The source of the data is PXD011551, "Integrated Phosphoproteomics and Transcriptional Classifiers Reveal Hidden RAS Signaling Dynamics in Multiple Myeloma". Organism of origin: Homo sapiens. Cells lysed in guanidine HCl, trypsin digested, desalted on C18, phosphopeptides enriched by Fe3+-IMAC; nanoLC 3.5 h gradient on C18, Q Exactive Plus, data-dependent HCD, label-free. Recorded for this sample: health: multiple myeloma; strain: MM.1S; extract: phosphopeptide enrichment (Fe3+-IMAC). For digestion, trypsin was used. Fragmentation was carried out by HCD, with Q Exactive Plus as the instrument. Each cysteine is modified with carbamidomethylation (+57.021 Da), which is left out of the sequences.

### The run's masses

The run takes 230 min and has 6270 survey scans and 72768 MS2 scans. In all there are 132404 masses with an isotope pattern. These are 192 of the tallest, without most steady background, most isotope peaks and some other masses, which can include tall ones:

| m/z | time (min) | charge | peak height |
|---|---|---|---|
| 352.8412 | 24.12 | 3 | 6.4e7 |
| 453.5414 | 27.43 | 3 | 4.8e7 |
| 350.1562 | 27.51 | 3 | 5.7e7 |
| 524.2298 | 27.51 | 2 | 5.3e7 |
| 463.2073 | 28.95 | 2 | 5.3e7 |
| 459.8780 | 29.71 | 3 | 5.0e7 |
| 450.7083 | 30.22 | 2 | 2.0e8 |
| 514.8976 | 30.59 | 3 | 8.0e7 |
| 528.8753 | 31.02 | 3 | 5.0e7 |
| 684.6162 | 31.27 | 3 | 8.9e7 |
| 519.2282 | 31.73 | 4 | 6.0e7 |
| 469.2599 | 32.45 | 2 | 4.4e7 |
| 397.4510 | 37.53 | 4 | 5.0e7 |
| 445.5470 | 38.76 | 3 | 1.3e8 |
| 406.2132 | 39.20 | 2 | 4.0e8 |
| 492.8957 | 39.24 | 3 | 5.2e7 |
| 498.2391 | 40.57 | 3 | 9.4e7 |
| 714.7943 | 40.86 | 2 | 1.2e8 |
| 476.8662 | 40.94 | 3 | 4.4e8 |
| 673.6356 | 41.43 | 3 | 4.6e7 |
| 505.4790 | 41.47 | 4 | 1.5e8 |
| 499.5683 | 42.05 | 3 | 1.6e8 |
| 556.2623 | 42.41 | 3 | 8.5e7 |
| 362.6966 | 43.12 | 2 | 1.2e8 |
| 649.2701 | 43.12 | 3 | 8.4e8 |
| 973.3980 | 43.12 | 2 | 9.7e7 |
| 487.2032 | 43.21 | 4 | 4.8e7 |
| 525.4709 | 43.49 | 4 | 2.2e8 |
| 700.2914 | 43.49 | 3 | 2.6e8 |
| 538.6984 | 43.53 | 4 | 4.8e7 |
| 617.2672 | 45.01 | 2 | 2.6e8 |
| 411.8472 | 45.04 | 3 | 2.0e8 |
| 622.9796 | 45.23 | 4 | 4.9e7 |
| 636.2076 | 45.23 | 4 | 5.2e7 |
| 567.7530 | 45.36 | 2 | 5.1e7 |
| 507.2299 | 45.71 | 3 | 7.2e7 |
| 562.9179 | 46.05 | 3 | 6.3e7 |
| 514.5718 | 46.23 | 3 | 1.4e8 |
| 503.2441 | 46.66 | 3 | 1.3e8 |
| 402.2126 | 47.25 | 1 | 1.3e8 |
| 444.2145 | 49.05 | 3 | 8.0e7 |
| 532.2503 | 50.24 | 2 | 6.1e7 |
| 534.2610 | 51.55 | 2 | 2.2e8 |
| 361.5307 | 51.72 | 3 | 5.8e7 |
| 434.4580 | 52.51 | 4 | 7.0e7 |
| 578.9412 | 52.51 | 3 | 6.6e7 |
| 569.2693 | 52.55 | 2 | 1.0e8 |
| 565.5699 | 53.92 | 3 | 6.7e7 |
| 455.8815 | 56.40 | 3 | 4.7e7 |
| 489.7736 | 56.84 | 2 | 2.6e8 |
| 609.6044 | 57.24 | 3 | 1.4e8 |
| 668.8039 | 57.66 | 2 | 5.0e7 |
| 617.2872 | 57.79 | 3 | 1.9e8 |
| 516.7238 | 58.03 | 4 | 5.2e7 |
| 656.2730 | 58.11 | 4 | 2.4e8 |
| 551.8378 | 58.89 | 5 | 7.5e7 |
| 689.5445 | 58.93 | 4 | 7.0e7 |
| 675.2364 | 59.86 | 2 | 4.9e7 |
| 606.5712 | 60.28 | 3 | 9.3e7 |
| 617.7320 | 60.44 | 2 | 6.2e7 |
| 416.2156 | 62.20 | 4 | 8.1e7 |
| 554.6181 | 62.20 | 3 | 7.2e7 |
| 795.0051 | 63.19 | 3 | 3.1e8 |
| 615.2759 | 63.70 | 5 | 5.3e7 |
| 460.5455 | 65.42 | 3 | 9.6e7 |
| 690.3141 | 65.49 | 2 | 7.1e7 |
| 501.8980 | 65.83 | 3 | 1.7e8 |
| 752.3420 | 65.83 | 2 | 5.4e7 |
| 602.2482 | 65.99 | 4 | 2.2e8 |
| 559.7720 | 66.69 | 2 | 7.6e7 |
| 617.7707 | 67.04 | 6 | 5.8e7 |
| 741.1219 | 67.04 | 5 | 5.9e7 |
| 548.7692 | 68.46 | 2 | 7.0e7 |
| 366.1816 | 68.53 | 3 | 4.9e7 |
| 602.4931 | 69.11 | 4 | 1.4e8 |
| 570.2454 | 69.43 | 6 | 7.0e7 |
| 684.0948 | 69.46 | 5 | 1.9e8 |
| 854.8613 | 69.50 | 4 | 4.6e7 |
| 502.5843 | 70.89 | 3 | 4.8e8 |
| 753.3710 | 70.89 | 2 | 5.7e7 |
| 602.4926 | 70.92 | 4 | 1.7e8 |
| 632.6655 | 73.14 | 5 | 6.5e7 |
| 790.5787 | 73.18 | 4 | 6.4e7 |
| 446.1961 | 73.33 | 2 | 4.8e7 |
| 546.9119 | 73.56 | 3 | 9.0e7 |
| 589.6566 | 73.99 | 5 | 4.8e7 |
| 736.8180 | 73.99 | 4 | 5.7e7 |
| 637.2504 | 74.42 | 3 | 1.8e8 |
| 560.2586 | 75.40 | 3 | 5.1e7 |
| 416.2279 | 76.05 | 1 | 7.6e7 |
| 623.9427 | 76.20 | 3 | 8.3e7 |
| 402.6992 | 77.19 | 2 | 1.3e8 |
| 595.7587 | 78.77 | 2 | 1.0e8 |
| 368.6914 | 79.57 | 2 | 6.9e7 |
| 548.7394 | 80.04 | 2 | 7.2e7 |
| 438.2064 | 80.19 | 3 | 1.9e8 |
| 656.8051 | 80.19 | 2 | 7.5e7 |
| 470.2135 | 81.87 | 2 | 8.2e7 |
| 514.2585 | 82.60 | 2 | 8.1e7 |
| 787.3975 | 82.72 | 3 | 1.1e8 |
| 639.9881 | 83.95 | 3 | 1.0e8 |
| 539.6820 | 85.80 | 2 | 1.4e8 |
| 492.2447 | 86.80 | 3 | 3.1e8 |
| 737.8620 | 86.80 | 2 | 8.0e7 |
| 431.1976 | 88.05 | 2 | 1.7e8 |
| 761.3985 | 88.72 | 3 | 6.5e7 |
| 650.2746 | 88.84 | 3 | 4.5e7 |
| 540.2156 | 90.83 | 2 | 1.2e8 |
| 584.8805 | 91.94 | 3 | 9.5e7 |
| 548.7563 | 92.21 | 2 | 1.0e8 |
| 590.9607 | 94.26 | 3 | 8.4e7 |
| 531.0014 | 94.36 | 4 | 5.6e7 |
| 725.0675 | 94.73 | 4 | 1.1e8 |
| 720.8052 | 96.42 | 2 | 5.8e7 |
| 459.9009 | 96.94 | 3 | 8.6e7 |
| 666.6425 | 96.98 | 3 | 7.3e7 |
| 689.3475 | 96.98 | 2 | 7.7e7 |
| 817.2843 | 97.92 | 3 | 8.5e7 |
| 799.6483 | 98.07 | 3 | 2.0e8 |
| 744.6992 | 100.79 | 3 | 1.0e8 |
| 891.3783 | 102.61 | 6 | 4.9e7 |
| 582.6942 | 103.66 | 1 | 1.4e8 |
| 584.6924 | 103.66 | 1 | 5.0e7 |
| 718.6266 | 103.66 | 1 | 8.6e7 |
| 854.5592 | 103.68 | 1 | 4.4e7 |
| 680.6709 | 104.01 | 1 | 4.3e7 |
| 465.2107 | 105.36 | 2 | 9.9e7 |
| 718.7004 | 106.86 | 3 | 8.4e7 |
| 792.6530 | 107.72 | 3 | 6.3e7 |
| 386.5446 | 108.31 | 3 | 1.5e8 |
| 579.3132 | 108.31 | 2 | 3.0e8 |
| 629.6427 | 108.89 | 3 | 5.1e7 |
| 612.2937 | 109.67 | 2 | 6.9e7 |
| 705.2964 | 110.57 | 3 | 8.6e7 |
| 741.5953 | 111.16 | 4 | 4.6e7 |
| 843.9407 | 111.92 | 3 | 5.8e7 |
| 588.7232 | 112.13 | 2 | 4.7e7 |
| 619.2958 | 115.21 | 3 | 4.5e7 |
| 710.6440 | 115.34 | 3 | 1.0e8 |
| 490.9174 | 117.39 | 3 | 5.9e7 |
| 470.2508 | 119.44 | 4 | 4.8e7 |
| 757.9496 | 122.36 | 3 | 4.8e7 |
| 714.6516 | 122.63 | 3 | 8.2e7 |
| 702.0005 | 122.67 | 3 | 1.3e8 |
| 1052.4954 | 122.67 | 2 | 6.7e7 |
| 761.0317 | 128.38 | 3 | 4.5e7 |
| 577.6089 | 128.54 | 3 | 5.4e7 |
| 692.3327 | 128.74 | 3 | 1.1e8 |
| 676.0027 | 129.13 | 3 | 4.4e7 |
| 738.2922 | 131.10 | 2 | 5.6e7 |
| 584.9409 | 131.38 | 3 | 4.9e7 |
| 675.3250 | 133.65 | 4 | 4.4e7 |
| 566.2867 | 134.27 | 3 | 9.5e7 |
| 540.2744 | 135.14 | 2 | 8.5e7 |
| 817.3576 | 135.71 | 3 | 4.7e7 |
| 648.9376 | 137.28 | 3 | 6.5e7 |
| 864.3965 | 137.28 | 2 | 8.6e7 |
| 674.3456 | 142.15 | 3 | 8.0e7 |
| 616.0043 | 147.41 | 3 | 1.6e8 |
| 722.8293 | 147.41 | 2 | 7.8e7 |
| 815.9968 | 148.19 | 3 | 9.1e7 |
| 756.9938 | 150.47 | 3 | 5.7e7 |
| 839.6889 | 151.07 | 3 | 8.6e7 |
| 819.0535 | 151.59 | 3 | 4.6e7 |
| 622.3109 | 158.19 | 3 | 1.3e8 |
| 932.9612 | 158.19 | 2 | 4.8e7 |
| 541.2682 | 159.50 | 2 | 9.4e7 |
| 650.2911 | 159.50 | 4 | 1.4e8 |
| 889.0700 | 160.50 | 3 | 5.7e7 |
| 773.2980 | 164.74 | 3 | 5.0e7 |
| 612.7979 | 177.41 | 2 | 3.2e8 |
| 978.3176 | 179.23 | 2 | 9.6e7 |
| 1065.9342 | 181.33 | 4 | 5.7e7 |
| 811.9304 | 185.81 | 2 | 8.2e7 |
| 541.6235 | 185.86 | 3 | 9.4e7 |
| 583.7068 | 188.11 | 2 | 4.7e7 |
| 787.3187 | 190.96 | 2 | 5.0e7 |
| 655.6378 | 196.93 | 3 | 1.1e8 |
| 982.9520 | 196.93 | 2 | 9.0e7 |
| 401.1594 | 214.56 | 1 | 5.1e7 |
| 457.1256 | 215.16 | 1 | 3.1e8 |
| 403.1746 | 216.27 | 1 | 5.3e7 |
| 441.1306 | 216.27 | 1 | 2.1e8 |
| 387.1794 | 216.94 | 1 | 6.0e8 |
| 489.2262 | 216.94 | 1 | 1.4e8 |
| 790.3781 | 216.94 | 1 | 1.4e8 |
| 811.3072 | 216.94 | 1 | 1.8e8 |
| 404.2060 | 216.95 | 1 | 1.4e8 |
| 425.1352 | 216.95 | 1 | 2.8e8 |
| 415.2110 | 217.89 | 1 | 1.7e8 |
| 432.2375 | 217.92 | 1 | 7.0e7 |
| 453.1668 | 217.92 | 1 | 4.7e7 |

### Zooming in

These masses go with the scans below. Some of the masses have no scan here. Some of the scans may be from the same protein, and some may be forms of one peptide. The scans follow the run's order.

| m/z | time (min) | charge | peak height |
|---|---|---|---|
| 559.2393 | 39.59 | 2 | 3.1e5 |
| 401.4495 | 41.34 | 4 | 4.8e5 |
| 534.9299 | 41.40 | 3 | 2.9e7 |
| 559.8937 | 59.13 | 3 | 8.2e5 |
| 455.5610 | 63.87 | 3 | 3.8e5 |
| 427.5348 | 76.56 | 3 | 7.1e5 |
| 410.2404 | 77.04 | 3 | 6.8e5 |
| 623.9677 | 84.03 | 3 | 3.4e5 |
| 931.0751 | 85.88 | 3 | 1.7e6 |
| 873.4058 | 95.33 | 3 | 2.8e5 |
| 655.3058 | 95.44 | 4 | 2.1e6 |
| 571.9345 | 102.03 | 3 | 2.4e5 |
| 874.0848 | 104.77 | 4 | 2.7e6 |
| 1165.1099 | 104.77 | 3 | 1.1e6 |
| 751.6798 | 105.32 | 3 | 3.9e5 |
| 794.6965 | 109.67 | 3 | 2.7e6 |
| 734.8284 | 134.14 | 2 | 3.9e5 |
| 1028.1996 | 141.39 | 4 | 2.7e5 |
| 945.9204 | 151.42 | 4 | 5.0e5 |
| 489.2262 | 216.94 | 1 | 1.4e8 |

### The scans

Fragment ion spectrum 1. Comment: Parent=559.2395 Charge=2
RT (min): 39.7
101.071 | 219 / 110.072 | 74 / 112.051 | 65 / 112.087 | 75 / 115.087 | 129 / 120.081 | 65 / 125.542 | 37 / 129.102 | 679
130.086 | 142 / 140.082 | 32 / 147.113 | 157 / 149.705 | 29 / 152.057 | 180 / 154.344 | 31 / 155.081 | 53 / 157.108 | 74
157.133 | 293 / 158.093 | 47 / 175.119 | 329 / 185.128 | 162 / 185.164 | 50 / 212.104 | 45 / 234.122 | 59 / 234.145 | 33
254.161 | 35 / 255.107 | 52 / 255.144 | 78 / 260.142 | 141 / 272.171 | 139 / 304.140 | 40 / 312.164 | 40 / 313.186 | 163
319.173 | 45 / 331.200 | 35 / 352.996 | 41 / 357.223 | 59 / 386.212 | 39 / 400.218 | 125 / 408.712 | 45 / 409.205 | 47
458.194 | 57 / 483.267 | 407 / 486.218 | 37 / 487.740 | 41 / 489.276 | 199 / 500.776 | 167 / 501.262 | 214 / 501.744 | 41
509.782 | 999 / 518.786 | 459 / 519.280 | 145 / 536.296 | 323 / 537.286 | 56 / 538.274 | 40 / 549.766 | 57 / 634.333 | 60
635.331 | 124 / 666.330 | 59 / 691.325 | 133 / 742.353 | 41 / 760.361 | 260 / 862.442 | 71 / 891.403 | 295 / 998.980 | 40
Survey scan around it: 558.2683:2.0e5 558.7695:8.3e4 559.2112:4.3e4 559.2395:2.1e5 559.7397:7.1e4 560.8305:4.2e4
Peptide call: KMS[Phospho]SDGLGSR, high, 90%; alternatively KMSS[Phospho]DGLGSR, very low, 5%
Source protein: Forkhead box protein M1 (FOXM1, Q08050)
Interpreted peaks, taking the likeliest candidate: 175.119 -> y1 +R, 319.173 -> y3 +GS, 489.276 -> y5 +GL, 691.325 -> y7 +SD, 260.142 -> b2 +KM, 157.108 -> y1-H2O, 158.093 -> y1-NH3, 760.361 -> y8-H3PO4, 891.403 -> y9-H3PO4, 112.087 -> imm R-NH3

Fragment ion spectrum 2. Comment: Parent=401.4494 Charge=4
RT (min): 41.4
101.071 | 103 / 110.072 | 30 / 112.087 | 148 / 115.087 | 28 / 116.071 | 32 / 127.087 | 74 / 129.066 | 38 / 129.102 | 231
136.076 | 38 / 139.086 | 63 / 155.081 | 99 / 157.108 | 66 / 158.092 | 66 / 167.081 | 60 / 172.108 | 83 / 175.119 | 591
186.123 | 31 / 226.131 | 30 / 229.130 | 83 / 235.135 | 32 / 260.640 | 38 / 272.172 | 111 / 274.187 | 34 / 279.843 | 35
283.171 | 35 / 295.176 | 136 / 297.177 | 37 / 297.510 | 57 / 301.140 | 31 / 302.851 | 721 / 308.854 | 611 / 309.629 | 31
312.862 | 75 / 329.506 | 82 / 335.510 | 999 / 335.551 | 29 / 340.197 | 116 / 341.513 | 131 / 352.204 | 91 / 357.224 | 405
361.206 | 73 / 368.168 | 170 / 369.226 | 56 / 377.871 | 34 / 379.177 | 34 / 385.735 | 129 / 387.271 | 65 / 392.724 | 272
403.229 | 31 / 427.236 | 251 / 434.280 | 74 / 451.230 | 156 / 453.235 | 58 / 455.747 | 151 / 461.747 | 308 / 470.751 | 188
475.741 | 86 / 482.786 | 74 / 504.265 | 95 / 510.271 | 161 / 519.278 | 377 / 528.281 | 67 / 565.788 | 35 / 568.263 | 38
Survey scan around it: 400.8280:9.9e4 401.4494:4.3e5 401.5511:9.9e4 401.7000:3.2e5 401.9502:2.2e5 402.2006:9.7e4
Peptide call: KGPGQPSS[Phospho]PQRLDR, high, 95%
Source protein: CD2 antigen cytoplasmic tail-binding protein 2 (CD2BP2, O95400)
Interpreted peaks: 175.119 -> y1 +R, 403.229 -> y3 +LD, 392.724 -> y6++ +PQR, 568.263 -> y9++ +PSS[Phospho], 379.177 -> y9+++, 186.123 -> b2 +KG, 340.197 -> b4 +PG, 157.108 -> y1-H2O, 158.092 -> y1-NH3, 427.236 -> y7-H3PO4++, 470.751 -> y8-H3PO4++, 519.278 -> y9-H3PO4++, 451.230 -> b5-NH3, 101.071 -> imm Q, 112.087 -> imm R-NH3

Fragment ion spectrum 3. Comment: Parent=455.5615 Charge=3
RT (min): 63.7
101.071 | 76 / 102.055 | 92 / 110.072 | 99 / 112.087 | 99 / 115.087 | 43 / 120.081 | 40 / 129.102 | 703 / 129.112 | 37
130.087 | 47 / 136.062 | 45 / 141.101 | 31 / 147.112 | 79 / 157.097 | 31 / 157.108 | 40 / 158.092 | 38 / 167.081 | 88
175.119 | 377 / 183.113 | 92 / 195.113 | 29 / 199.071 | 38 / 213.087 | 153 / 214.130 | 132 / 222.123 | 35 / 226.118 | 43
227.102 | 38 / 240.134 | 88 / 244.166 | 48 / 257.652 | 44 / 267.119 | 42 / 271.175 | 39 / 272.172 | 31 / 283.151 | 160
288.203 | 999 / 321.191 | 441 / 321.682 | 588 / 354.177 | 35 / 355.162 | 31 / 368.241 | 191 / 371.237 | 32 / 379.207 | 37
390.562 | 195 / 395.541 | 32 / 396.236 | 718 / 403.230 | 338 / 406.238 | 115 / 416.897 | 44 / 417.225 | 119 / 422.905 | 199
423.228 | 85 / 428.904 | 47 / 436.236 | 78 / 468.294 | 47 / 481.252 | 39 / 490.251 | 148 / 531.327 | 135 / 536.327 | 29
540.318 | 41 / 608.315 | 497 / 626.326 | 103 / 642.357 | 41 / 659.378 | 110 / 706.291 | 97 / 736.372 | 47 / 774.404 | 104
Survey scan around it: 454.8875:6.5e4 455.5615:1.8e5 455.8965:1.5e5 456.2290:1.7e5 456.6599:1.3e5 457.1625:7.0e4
Peptide call: RGS[Phospho]LPDQKDLR, very high, 99%
Source protein: F-box only protein 42 (FBXO42, Q6P3S6)
Interpreted peaks: 175.119 -> y1 +R, 288.203 -> y2 +L, 403.230 -> y3 +D, 531.327 -> y4 +K, 659.378 -> y5 +Q, 774.404 -> y6 +D, 436.236 -> y7++ +P, 214.130 -> b2 +RG, 706.291 -> b6, 157.108 -> y1-H2O, 158.092 -> y1-NH3, 271.175 -> y2-NH3, 257.652 -> y4-NH3++, 642.357 -> y5-NH3, 321.191 -> y5-H2O++, 321.682 -> y5-NH3++, 283.151 -> b3-H3PO4, 396.236 -> b4-H3PO4, 608.315 -> b6-H3PO4, 736.372 -> b7-H3PO4, 490.251 -> b9-H3PO4++, 129.112 -> a1, 422.905 -> parent-H3PO4+++, 213.087 -> int(PD), 101.071 -> imm Q, 112.087 -> imm R-NH3

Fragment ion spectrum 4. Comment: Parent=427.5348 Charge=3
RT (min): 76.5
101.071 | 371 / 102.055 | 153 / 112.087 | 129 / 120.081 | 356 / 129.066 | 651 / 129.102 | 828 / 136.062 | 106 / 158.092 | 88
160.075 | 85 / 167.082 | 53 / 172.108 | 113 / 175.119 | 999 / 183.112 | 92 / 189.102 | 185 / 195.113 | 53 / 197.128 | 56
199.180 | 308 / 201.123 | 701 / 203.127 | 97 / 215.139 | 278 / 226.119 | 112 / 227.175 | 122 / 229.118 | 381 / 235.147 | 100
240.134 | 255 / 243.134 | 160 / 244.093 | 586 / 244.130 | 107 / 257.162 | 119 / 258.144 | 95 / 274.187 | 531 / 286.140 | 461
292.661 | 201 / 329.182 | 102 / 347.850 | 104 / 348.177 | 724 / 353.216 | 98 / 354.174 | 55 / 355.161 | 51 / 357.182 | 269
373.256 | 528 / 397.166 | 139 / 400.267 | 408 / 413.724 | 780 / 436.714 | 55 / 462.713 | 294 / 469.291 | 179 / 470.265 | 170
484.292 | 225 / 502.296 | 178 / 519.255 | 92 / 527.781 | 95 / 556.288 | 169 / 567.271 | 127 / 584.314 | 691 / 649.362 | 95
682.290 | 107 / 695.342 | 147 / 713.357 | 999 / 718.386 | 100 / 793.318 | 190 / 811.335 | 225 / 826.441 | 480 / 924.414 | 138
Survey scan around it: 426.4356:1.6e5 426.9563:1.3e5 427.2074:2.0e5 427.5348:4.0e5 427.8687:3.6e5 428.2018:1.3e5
Peptide call: AGDLLEDS[Phospho]PKR, very high, 99%
Source protein: Hepatoma-derived growth factor (HDGF, P51858)
Interpreted peaks: 175.119 -> y1 +R, 400.267 -> y3 +PK, 567.271 -> y4 +S[Phospho], 682.290 -> y5 +D, 811.335 -> y6 +E, 924.414 -> y7 +L, 462.713 -> y7++, 519.255 -> y8++ +L, 129.066 -> b2 +AG, 244.093 -> b3 +D, 470.265 -> b5 +LL, 158.092 -> y1-NH3, 469.291 -> y4-H3PO4, 235.147 -> y4-H3PO4++, 584.314 -> y5-H3PO4, 292.661 -> y5-H3PO4++, 713.357 -> y6-H3PO4, 793.318 -> y6-H2O, 397.166 -> y6-H2O++, 826.441 -> y7-H3PO4, 413.724 -> y7-H3PO4++, 527.781 -> y9-H3PO4++, 556.288 -> y10-H3PO4++, 101.071 -> a2, 199.180 -> int(LL-CO), 201.123 -> int(DL-CO), 215.139 -> int(LE-CO), 227.175 -> int(LL), 229.118 -> int(DL), 243.134 -> int(LE), 286.140 -> int(GDL), 102.055 -> imm E, 112.087 -> imm R-NH3

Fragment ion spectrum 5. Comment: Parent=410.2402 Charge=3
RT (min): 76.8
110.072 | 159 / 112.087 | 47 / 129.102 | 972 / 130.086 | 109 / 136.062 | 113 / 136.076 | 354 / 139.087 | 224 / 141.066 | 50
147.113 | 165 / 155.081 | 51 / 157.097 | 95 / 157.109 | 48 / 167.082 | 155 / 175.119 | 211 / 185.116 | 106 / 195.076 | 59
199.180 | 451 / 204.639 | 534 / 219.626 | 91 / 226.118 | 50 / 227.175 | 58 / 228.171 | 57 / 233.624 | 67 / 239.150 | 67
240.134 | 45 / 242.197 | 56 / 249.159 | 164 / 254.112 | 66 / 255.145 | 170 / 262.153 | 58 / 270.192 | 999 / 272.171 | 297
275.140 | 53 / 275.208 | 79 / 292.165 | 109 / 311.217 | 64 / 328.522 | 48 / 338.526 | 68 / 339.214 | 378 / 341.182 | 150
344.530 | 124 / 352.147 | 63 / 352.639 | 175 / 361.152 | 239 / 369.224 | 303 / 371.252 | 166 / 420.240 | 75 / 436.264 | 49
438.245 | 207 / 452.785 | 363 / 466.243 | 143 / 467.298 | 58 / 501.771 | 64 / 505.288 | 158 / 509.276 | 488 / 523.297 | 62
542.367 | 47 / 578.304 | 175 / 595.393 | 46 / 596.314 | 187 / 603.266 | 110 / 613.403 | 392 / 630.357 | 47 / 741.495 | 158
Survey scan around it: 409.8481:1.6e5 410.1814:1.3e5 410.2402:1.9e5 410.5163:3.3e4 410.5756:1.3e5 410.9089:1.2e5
Peptide call: LLYKAS[Phospho]VVKK, very high, 99%
Source protein: Sphingomyelin phosphodiesterase 3 (SMPD3, Q9NY59)
Interpreted peaks: 147.113 -> y1 +K, 275.208 -> y2 +K, 420.240 -> y7++, 501.771 -> y8++ +Y, 227.175 -> b2 +LL, 129.102 -> y1-H2O, 130.086 -> y1-NH3, 542.367 -> y5-H3PO4, 613.403 -> y6-H3PO4, 741.495 -> y7-H3PO4, 371.252 -> y7-H3PO4++, 452.785 -> y8-H3PO4++, 199.180 -> a2, 136.076 -> imm Y

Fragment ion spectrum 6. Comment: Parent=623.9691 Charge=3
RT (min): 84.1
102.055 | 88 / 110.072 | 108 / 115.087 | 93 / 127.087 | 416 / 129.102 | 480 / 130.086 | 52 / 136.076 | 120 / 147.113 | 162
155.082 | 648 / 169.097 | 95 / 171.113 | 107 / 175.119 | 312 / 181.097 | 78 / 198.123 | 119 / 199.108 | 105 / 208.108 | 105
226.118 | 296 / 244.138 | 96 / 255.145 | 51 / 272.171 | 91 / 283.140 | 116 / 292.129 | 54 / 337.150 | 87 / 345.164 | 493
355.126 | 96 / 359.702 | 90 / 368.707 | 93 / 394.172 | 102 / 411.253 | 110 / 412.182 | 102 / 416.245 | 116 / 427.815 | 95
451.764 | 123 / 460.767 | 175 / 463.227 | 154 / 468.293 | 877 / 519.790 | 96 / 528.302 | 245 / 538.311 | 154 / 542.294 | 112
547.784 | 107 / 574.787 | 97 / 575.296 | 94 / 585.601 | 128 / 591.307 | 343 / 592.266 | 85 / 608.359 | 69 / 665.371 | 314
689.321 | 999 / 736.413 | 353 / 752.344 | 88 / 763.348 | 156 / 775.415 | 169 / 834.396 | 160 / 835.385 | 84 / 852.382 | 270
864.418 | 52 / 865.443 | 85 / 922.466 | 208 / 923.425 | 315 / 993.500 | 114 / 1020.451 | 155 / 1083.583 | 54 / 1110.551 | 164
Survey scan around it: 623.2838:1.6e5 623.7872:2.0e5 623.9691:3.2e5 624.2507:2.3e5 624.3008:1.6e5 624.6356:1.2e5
Peptide call: RSPS[Phospho]KPTLAYPESNSR, moderate, 70%; alternatively RS[Phospho]PSKPTLAYPESNSR, very low, 25%; alternatively RSPSKPT[Phospho]LAYPESNSR, very low, 5%
Source protein: Centrosomal protein of 57 kDa (CEP57, Q86XR8)
Interpreted peaks, taking the likeliest candidate: 175.119 -> y1 +R, 463.227 -> y4 +SNS, 592.266 -> y5 +E, 689.321 -> y6 +P, 345.164 -> y6++, 852.382 -> y7 +Y, 923.425 -> y8 +A, 244.138 -> b2 +RS, 834.396 -> b7, 538.311 -> b5-H3PO4, 736.413 -> b7-H3PO4, 368.707 -> b7-H3PO4++, 460.767 -> b9-H3PO4++, 1083.583 -> b10-H3PO4, 542.294 -> b10-H3PO4++, 591.307 -> parent-H3PO4+++, 102.055 -> imm E, 136.076 -> imm Y

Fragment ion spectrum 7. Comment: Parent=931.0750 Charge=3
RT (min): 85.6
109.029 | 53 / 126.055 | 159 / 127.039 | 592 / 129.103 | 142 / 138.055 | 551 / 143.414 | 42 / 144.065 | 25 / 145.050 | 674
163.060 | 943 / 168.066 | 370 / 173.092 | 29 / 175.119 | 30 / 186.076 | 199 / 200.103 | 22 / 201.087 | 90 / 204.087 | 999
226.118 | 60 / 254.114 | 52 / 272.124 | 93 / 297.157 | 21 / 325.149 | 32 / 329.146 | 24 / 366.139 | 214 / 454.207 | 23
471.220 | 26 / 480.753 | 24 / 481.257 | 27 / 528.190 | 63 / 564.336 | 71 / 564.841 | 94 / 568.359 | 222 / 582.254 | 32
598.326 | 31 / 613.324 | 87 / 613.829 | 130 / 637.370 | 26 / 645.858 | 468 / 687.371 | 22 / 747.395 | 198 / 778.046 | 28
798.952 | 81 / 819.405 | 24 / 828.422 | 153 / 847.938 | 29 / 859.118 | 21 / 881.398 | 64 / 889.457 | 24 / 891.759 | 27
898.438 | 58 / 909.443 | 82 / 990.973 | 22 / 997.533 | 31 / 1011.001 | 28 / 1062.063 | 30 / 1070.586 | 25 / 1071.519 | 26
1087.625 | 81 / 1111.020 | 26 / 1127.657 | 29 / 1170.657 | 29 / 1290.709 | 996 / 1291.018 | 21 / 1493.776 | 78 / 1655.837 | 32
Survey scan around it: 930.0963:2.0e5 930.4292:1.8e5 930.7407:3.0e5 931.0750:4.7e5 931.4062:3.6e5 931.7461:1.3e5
Peptide call: unassigned

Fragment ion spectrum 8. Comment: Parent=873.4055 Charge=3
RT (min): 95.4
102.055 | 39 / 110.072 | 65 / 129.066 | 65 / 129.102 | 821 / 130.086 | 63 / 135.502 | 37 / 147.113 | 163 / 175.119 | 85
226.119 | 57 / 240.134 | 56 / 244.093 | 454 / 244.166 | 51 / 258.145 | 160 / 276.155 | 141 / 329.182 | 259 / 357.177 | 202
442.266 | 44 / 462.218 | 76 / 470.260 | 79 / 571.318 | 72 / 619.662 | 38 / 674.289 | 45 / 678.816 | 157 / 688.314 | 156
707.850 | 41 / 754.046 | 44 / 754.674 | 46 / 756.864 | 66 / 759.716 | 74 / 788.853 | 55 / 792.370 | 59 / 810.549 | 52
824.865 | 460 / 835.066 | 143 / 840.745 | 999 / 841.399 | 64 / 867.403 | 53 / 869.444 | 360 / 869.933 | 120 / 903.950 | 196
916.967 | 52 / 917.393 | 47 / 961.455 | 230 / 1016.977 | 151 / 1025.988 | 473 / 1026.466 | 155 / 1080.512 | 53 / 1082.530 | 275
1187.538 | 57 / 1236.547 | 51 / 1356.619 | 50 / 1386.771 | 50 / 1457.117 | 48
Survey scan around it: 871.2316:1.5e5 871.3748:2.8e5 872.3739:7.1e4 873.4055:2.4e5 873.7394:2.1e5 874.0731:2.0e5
Compared with scan 4, the neutral mass is about 1337.61 Da heavier. The peaks in common include scan 4's b2, b3 and b5.
Peptide call: AGDLLEDS[Phospho]PKRPKEAENPEGEEK, very high, 99%
Source protein: Hepatoma-derived growth factor (HDGF, P51858)
Interpreted peaks: 147.113 -> y1 +K, 276.155 -> y2 +E, 462.218 -> y4 +GE, 688.314 -> y6 +PE, 1356.619 -> y12, 678.816 -> y12++, 756.864 -> y13++ +R, 869.444 -> y15++ +PK, 792.370 -> y20+++, 129.066 -> b2 +AG, 244.093 -> b3 +D, 357.177 -> b4 +L, 470.260 -> b5 +L, 1236.547 -> b22++, 129.102 -> y1-H2O, 130.086 -> y1-NH3, 258.145 -> y2-H2O, 903.950 -> y16-H3PO4++, 1025.988 -> y18-H3PO4++, 1082.530 -> y19-H3PO4++, 916.967 -> b17-H3PO4++, 329.182 -> a4, 442.266 -> a5, 840.745 -> parent-H3PO4+++, 867.403 -> parent-H2O+++, 102.055 -> imm E

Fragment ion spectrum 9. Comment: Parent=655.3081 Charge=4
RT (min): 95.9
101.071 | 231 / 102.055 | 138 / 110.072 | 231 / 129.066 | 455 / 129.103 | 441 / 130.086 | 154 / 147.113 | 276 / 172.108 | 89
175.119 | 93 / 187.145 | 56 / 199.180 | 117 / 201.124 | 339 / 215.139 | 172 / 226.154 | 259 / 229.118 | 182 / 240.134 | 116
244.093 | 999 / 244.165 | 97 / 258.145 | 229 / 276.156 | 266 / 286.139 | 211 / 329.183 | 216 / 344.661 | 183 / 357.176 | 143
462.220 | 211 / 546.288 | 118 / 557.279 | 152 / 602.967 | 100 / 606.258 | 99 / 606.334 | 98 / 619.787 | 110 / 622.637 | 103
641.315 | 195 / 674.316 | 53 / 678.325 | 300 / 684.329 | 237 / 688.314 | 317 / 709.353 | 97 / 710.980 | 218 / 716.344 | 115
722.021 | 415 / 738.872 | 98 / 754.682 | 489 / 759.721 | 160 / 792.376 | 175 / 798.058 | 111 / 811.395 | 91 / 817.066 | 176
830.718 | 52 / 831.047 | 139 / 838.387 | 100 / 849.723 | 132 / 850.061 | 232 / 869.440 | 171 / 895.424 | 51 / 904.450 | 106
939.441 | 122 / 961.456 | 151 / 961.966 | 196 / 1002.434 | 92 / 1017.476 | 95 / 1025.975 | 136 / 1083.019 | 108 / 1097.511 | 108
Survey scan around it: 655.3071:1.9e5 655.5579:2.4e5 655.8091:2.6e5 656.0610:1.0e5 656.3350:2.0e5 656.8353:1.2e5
Same neutral mass as scan 8, in a different charge state and at about the same time. Recurring here: that scan's b3, b4, y1, y2, y4, y6, y15++ and y20+++.
Peptide call: AGDLLEDS[Phospho]PKRPKEAENPEGEEK, very high, 99%
Source protein: Hepatoma-derived growth factor (HDGF, P51858)
Interpreted peaks: 147.113 -> y1 +K, 276.156 -> y2 +E, 462.220 -> y4 +GE, 688.314 -> y6 +PE, 344.661 -> y6++, 1002.434 -> y9 +AEN, 869.440 -> y15++, 754.682 -> y19+++, 792.376 -> y20+++ +L, 830.718 -> y21+++ +D, 849.723 -> y22+++ +G, 129.066 -> b2 +AG, 244.093 -> b3 +D, 357.176 -> b4 +L, 129.103 -> y1-H2O, 130.086 -> y1-NH3, 258.145 -> y2-H2O, 101.071 -> a2, 329.183 -> a4, 201.124 -> int(DL-CO), 226.154 -> int(PK), 229.118 -> int(DL), 286.139 -> int(GDL), 102.055 -> imm E, 831.047 -> y21+++ isotope, 850.061 -> y22+++ isotope

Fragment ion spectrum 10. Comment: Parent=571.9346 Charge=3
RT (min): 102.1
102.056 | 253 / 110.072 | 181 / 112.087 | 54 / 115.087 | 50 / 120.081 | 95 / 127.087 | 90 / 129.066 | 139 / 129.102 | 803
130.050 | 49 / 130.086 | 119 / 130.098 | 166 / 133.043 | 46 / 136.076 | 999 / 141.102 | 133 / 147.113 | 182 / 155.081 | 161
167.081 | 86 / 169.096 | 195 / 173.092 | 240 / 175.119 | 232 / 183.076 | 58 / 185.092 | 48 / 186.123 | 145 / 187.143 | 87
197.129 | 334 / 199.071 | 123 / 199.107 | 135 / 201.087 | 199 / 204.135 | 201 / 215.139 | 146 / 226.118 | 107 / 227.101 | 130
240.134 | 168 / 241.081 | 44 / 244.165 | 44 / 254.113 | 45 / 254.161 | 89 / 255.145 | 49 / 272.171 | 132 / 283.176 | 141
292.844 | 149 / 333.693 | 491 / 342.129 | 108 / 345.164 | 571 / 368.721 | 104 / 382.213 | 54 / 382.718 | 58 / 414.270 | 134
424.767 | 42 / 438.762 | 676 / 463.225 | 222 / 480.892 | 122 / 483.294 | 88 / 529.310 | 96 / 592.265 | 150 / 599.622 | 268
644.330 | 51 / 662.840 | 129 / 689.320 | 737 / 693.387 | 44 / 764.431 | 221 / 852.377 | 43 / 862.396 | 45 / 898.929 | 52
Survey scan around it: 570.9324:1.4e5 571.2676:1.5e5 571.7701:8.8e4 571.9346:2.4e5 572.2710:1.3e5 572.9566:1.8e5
Peptide call: S[Phospho]PSKPTLAYPESNSR, moderate, 75%; alternatively SPS[Phospho]KPTLAYPESNSR, very low, 15%
Source protein: Centrosomal protein of 57 kDa (CEP57, Q86XR8)
Interpreted peaks, taking the likeliest candidate: 175.119 -> y1 +R, 463.225 -> y4 +SNS, 592.265 -> y5 +E, 689.320 -> y6 +P, 345.164 -> y6++, 852.377 -> y7 +Y, 862.396 -> b8, 167.081 -> b2-H3PO4, 254.113 -> b3-H3PO4, 382.213 -> b4-H3PO4, 240.134 -> b5-H3PO4++, 693.387 -> b7-H3PO4, 764.431 -> b8-H3PO4, 382.718 -> b8-H3PO4++, 102.056 -> imm E, 112.087 -> imm R-NH3, 136.076 -> imm Y

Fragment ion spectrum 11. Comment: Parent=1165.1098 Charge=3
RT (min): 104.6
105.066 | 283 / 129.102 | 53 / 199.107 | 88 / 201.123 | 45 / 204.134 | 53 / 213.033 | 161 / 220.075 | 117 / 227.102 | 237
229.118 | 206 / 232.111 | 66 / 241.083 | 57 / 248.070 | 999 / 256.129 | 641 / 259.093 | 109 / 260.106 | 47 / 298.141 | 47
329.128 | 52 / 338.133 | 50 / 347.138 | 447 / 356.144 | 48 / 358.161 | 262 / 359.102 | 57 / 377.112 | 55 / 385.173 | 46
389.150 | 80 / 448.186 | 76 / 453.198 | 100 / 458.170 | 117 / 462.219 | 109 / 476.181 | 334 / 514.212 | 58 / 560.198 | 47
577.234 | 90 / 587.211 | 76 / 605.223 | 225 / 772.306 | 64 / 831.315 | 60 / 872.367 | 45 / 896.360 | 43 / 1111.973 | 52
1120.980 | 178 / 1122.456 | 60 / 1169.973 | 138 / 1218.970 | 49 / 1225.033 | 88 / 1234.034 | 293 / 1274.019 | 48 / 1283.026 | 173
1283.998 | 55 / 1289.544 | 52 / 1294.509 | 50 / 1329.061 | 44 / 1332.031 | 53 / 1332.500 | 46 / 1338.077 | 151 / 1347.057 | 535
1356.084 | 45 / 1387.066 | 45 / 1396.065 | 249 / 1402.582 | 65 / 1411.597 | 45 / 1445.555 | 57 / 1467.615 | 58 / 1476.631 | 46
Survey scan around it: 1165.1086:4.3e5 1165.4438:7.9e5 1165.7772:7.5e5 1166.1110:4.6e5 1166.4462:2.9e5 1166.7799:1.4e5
Peptide call: SCVEEPEPEPEAAEGDGDKKGNAEGS[Phospho]S[Phospho]DEEGK, high, 90%
Source protein: Hepatoma-derived growth factor (HDGF, P51858)
Interpreted peaks: 204.134 -> y2 +GK, 462.219 -> y4 +EE, 248.070 -> b2 +SC, 347.138 -> b3 +V, 476.181 -> b4 +E, 605.223 -> b5 +E, 831.315 -> b7 +PE, 129.102 -> y1-H2O, 1169.973 -> y23-H3PO4++, 1396.065 -> y27-H3PO4++, 329.128 -> b3-H2O, 458.170 -> b4-H2O, 587.211 -> b5-H2O, 1283.026 -> b25-H2O++, 220.075 -> a2, 448.186 -> a4, 298.141 -> int(PEA), 338.133 -> int(EEP-H2O), 356.144 -> int(EEP), 358.161 -> int(VEE), 389.150 -> int(CVE), 453.198 -> int(EPEP)

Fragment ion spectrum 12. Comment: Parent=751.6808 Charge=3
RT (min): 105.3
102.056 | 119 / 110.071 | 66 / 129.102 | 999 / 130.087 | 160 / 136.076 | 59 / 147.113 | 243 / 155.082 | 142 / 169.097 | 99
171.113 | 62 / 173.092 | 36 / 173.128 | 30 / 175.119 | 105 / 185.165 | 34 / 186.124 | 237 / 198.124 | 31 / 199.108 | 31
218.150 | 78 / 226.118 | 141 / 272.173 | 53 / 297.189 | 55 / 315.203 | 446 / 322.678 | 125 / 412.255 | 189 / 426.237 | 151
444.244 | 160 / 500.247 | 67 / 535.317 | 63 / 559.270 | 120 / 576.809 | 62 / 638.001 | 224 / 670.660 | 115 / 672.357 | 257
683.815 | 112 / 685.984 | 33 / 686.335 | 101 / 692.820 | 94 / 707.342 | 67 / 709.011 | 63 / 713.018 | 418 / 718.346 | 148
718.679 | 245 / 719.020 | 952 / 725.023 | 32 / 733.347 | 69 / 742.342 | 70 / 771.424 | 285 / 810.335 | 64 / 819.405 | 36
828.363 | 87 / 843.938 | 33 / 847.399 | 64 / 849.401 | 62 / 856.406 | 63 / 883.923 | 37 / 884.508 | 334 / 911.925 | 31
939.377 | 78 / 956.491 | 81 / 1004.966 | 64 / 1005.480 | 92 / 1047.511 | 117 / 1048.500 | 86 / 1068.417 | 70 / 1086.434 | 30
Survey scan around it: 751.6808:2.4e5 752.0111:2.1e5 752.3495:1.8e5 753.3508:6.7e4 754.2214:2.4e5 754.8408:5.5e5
Peptide call: KGNAEGSS[Phospho]DEEGKLVIDEPAK, low, 55%; alternatively KGNAEGS[Phospho]SDEEGKLVIDEPAK, low, 45%
Source protein: Hepatoma-derived growth factor (HDGF, P51858)
Interpreted peaks, taking the likeliest candidate: 147.113 -> y1 +K, 218.150 -> y2 +A, 315.203 -> y3 +P, 444.244 -> y4 +E, 559.270 -> y5 +D, 672.357 -> y6 +I, 771.424 -> y7 +V, 884.508 -> y8 +L, 535.317 -> y10++ +GK, 186.124 -> b2 +KG, 500.247 -> b5 +NAE, 129.102 -> y1-H2O, 130.087 -> y1-NH3, 426.237 -> y4-H2O, 169.097 -> b2-NH3, 1086.434 -> b11-H3PO4, 692.820 -> b14-H3PO4++, 856.406 -> b17-H3PO4++, 1004.966 -> b20-H3PO4++, 272.173 -> a3, 719.020 -> parent-H3PO4+++, 102.056 -> imm E

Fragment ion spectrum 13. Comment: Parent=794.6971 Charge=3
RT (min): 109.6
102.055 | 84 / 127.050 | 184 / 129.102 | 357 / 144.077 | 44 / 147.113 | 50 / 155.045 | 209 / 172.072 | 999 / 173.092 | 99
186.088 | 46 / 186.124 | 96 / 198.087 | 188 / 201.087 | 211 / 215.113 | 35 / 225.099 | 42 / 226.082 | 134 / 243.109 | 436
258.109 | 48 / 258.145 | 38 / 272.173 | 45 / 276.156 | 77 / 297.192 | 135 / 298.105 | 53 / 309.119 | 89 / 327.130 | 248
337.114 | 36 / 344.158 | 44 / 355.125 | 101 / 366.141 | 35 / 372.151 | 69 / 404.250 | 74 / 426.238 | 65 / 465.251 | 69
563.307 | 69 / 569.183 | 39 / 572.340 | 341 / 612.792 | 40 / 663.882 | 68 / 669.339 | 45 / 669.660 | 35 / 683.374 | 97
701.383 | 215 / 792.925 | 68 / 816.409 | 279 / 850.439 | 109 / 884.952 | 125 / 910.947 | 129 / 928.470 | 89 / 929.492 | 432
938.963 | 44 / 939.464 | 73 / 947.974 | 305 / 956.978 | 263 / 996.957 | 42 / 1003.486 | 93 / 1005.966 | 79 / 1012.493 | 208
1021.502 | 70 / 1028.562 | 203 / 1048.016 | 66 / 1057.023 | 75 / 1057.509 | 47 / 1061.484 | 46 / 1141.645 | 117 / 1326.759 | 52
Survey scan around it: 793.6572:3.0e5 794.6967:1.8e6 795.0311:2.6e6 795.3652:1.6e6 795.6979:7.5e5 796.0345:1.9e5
Peptide call: GNAEGSS[Phospho]DEEGKLVIDEPAKEK, high, 90%; alternatively GNAEGS[Phospho]SDEEGKLVIDEPAKEK, very low, 5%
Source protein: Hepatoma-derived growth factor (HDGF, P51858)
Interpreted peaks, taking the likeliest candidate: 147.113 -> y1 +K, 276.156 -> y2 +E, 404.250 -> y3 +K, 572.340 -> y5 +PA, 701.383 -> y6 +E, 816.409 -> y7 +D, 929.492 -> y8 +I, 465.251 -> y8++, 1028.562 -> y9 +V, 1141.645 -> y10 +L, 1326.759 -> y12 +GK, 663.882 -> y12++, 792.925 -> y14++ +EE, 850.439 -> y15++ +D, 1005.966 -> y18++ +GSS[Phospho], 172.072 -> b2 +GN, 243.109 -> b3 +A, 372.151 -> b4 +E, 129.102 -> y1-H2O, 258.145 -> y2-H2O, 683.374 -> y6-H2O, 884.952 -> y16-H3PO4++, 928.470 -> y17-H3PO4++, 956.978 -> y18-H3PO4++, 996.957 -> y18-H2O++, 1021.502 -> y19-H3PO4++, 1061.484 -> y19-H2O++, 1057.023 -> y20-H3PO4++, 155.045 -> b2-NH3, 225.099 -> b3-H2O, 226.082 -> b3-NH3, 355.125 -> b4-NH3, 144.077 -> a2, 215.113 -> a3, 344.158 -> a4, 173.092 -> int(AE-CO), 186.088 -> int(NA), 186.124 -> int(GK), 201.087 -> int(AE), 258.109 -> int(AEG), 297.192 -> int(PAK), 426.238 -> int(EPAK), 102.055 -> imm E

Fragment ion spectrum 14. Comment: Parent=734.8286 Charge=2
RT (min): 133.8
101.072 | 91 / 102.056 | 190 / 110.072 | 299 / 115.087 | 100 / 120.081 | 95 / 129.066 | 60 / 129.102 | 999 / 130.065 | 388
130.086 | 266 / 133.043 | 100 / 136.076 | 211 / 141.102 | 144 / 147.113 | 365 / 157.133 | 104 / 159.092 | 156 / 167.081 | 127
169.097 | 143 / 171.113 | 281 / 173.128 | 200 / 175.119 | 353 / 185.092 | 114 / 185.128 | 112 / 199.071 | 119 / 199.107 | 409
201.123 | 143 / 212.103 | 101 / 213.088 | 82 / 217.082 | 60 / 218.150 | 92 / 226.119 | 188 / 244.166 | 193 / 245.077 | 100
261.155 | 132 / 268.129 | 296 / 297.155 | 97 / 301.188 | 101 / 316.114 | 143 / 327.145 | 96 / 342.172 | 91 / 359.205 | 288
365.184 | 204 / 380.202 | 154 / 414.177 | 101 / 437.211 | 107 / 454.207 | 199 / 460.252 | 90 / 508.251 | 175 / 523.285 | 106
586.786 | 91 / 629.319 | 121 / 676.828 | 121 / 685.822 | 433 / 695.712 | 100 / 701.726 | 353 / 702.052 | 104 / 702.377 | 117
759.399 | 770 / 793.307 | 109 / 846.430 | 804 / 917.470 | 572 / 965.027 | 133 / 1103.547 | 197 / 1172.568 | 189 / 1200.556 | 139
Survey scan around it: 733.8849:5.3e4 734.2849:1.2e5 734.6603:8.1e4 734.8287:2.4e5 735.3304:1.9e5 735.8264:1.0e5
Peptide call: TPS[Phospho]WASPTTTPSR, very high, 99%
Source protein: Uncharacterized protein DKFZp434B061 (Q9UF83)
Interpreted peaks: 175.119 -> y1 +R, 359.205 -> y3 +PS, 460.252 -> y4 +T, 759.399 -> y7 +PTT, 380.202 -> y7++, 846.430 -> y8 +S, 917.470 -> y9 +A, 1103.547 -> y10 +W, 199.107 -> b2 +TP, 1172.568 -> y11-H3PO4, 586.786 -> y11-H3PO4++, 268.129 -> b3-H3PO4, 454.207 -> b4-H3PO4, 171.113 -> a2, 159.092 -> imm W

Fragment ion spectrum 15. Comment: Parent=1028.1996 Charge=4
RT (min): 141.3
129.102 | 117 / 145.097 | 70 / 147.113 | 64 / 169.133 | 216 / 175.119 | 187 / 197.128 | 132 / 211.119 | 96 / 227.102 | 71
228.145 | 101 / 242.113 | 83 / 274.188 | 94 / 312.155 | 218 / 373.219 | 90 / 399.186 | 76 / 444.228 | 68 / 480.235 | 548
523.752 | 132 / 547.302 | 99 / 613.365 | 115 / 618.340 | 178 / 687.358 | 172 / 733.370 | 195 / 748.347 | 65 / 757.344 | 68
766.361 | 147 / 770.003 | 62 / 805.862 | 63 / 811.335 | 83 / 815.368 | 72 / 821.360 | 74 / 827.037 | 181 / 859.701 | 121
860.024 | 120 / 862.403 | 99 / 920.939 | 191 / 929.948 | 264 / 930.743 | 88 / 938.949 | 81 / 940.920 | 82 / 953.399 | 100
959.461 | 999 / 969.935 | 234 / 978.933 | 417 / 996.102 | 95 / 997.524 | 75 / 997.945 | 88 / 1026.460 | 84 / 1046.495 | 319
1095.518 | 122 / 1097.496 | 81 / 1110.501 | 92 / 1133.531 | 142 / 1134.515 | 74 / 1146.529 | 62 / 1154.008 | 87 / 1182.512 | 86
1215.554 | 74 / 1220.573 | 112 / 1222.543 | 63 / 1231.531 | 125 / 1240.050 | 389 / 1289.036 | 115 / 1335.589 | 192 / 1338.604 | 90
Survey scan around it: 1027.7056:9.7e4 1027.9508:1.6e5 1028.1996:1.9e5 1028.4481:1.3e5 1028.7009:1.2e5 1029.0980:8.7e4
Peptide call: TAS[Phospho]VEYKGDGGRHPGDEAANGPASGDPVDSSSPEDACIVR isolated at M+2, moderate, 70%; alternatively T[Phospho]ASVEYKGDGGRHPGDEAANGPASGDPVDSSSPEDACIVR isolated at M+2, very low, 20%
Source protein: Sphingomyelin phosphodiesterase 3 (SMPD3, Q9NY59)
Interpreted peaks, taking the likeliest candidate: 175.119 -> y1 +R, 274.188 -> y2 +V, 547.302 -> y4 +CI, 618.340 -> y5 +A, 733.370 -> y6 +D, 862.403 -> y7 +E, 959.461 -> y8 +P, 480.235 -> y8++, 1046.495 -> y9 +S, 523.752 -> y9++, 1133.531 -> y10 +S, 1220.573 -> y11 +S, 1335.589 -> y12 +D, 766.361 -> y14++ +PV, 1026.460 -> y31+++, 1231.531 -> b25++, 821.360 -> b25+++, 1289.036 -> b26++ +D, 859.701 -> b26+++, 757.344 -> y14-H2O++, 815.368 -> y15-NH3++, 242.113 -> b3-H3PO4, 940.920 -> b19-H3PO4++, 997.945 -> b20-H3PO4++, 1110.501 -> b23-H3PO4++, 1240.050 -> b26-H3PO4++, 145.097 -> a2, 169.133 -> int(PV-CO), 197.128 -> int(PV), 227.102 -> int(PE), 312.155 -> int(DPV), 399.186 -> int(PVDS), 444.228 -> int(ACIV)

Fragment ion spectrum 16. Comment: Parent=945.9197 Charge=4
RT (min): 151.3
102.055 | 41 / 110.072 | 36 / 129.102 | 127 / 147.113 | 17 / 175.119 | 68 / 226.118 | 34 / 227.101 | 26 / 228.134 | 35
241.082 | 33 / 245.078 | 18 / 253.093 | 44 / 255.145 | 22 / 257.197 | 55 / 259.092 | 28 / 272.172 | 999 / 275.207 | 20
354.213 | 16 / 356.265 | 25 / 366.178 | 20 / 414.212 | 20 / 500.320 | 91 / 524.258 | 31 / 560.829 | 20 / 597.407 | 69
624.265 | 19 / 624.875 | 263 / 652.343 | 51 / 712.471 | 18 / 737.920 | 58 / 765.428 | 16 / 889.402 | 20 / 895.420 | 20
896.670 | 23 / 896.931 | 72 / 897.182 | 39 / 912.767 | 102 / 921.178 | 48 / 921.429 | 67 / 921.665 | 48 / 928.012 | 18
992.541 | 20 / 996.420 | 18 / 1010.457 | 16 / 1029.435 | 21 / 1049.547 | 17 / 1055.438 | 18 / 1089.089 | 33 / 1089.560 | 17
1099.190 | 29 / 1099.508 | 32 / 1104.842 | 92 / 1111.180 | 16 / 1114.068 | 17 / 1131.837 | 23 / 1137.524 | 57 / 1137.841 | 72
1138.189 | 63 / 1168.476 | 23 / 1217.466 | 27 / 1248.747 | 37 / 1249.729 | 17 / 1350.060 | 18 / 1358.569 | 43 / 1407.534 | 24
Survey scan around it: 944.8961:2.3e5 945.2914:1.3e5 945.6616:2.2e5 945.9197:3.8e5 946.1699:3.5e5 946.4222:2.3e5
Peptide call: none found

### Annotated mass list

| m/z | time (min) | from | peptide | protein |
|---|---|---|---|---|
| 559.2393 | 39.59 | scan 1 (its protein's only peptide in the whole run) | KMS[Phospho]SDGLGSR (site uncertain) | FOXM1 (rests on one peptide) |
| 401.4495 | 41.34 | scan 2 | KGPGQPSS[Phospho]PQRLDR | CD2BP2 |
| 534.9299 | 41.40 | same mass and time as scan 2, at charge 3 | KGPGQPSS[Phospho]PQRLDR | CD2BP2 |
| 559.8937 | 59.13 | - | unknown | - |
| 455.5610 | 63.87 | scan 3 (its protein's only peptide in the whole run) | RGS[Phospho]LPDQKDLR | FBXO42 (rests on one peptide) |
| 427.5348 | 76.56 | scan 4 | AGDLLEDS[Phospho]PKR | HDGF |
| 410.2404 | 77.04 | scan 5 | LLYKAS[Phospho]VVKK | SMPD3 |
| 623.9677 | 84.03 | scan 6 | RSPS[Phospho]KPTLAYPESNSR (site uncertain) | CEP57 |
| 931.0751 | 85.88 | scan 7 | unknown | - |
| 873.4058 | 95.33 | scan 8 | AGDLLEDS[Phospho]PKRPKEAENPEGEEK | HDGF |
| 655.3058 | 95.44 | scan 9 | AGDLLEDS[Phospho]PKRPKEAENPEGEEK | HDGF |
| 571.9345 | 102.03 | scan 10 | S[Phospho]PSKPTLAYPESNSR (site uncertain) | CEP57 |
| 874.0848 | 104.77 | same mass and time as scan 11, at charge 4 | SCVEEPEPEPEAAEGDGDKKGNAEGS[Phospho]S[Phospho]DEEGK | HDGF |
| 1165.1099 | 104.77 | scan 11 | SCVEEPEPEPEAAEGDGDKKGNAEGS[Phospho]S[Phospho]DEEGK | HDGF |
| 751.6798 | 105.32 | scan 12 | KGNAEGSS[Phospho]DEEGKLVIDEPAK (site uncertain) | HDGF |
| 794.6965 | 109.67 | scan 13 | GNAEGSS[Phospho]DEEGKLVIDEPAKEK (site uncertain) | HDGF |
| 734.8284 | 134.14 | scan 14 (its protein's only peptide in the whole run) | TPS[Phospho]WASPTTTPSR | Uncharacterized protein DKFZp434B061 (Q9UF83) (rests on one peptide) |
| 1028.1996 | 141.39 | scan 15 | TAS[Phospho]VEYKGDGGRHPGDEAANGPASGDPVDSSSPEDACIVR isolated at M+2 (site uncertain) | SMPD3 |
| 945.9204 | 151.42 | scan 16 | unknown | - |
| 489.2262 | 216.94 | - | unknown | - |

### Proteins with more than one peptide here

- Scans 4, 8, 9, 11, 12 and 13: 5 peptides of Hepatoma-derived growth factor (HDGF, P51858). These scans cover residues 107-148 and 158-180 of its 240 residues.
- Scans 5 and 15: 2 peptides of Sphingomyelin phosphodiesterase 3 (SMPD3, Q9NY59). These scans cover residues 207-246 and 323-332 of its 655 residues.
- Scans 6 and 10: 2 peptides of Centrosomal protein of 57 kDa (CEP57, Q86XR8). These scans cover residues 52-67 of its 500 residues.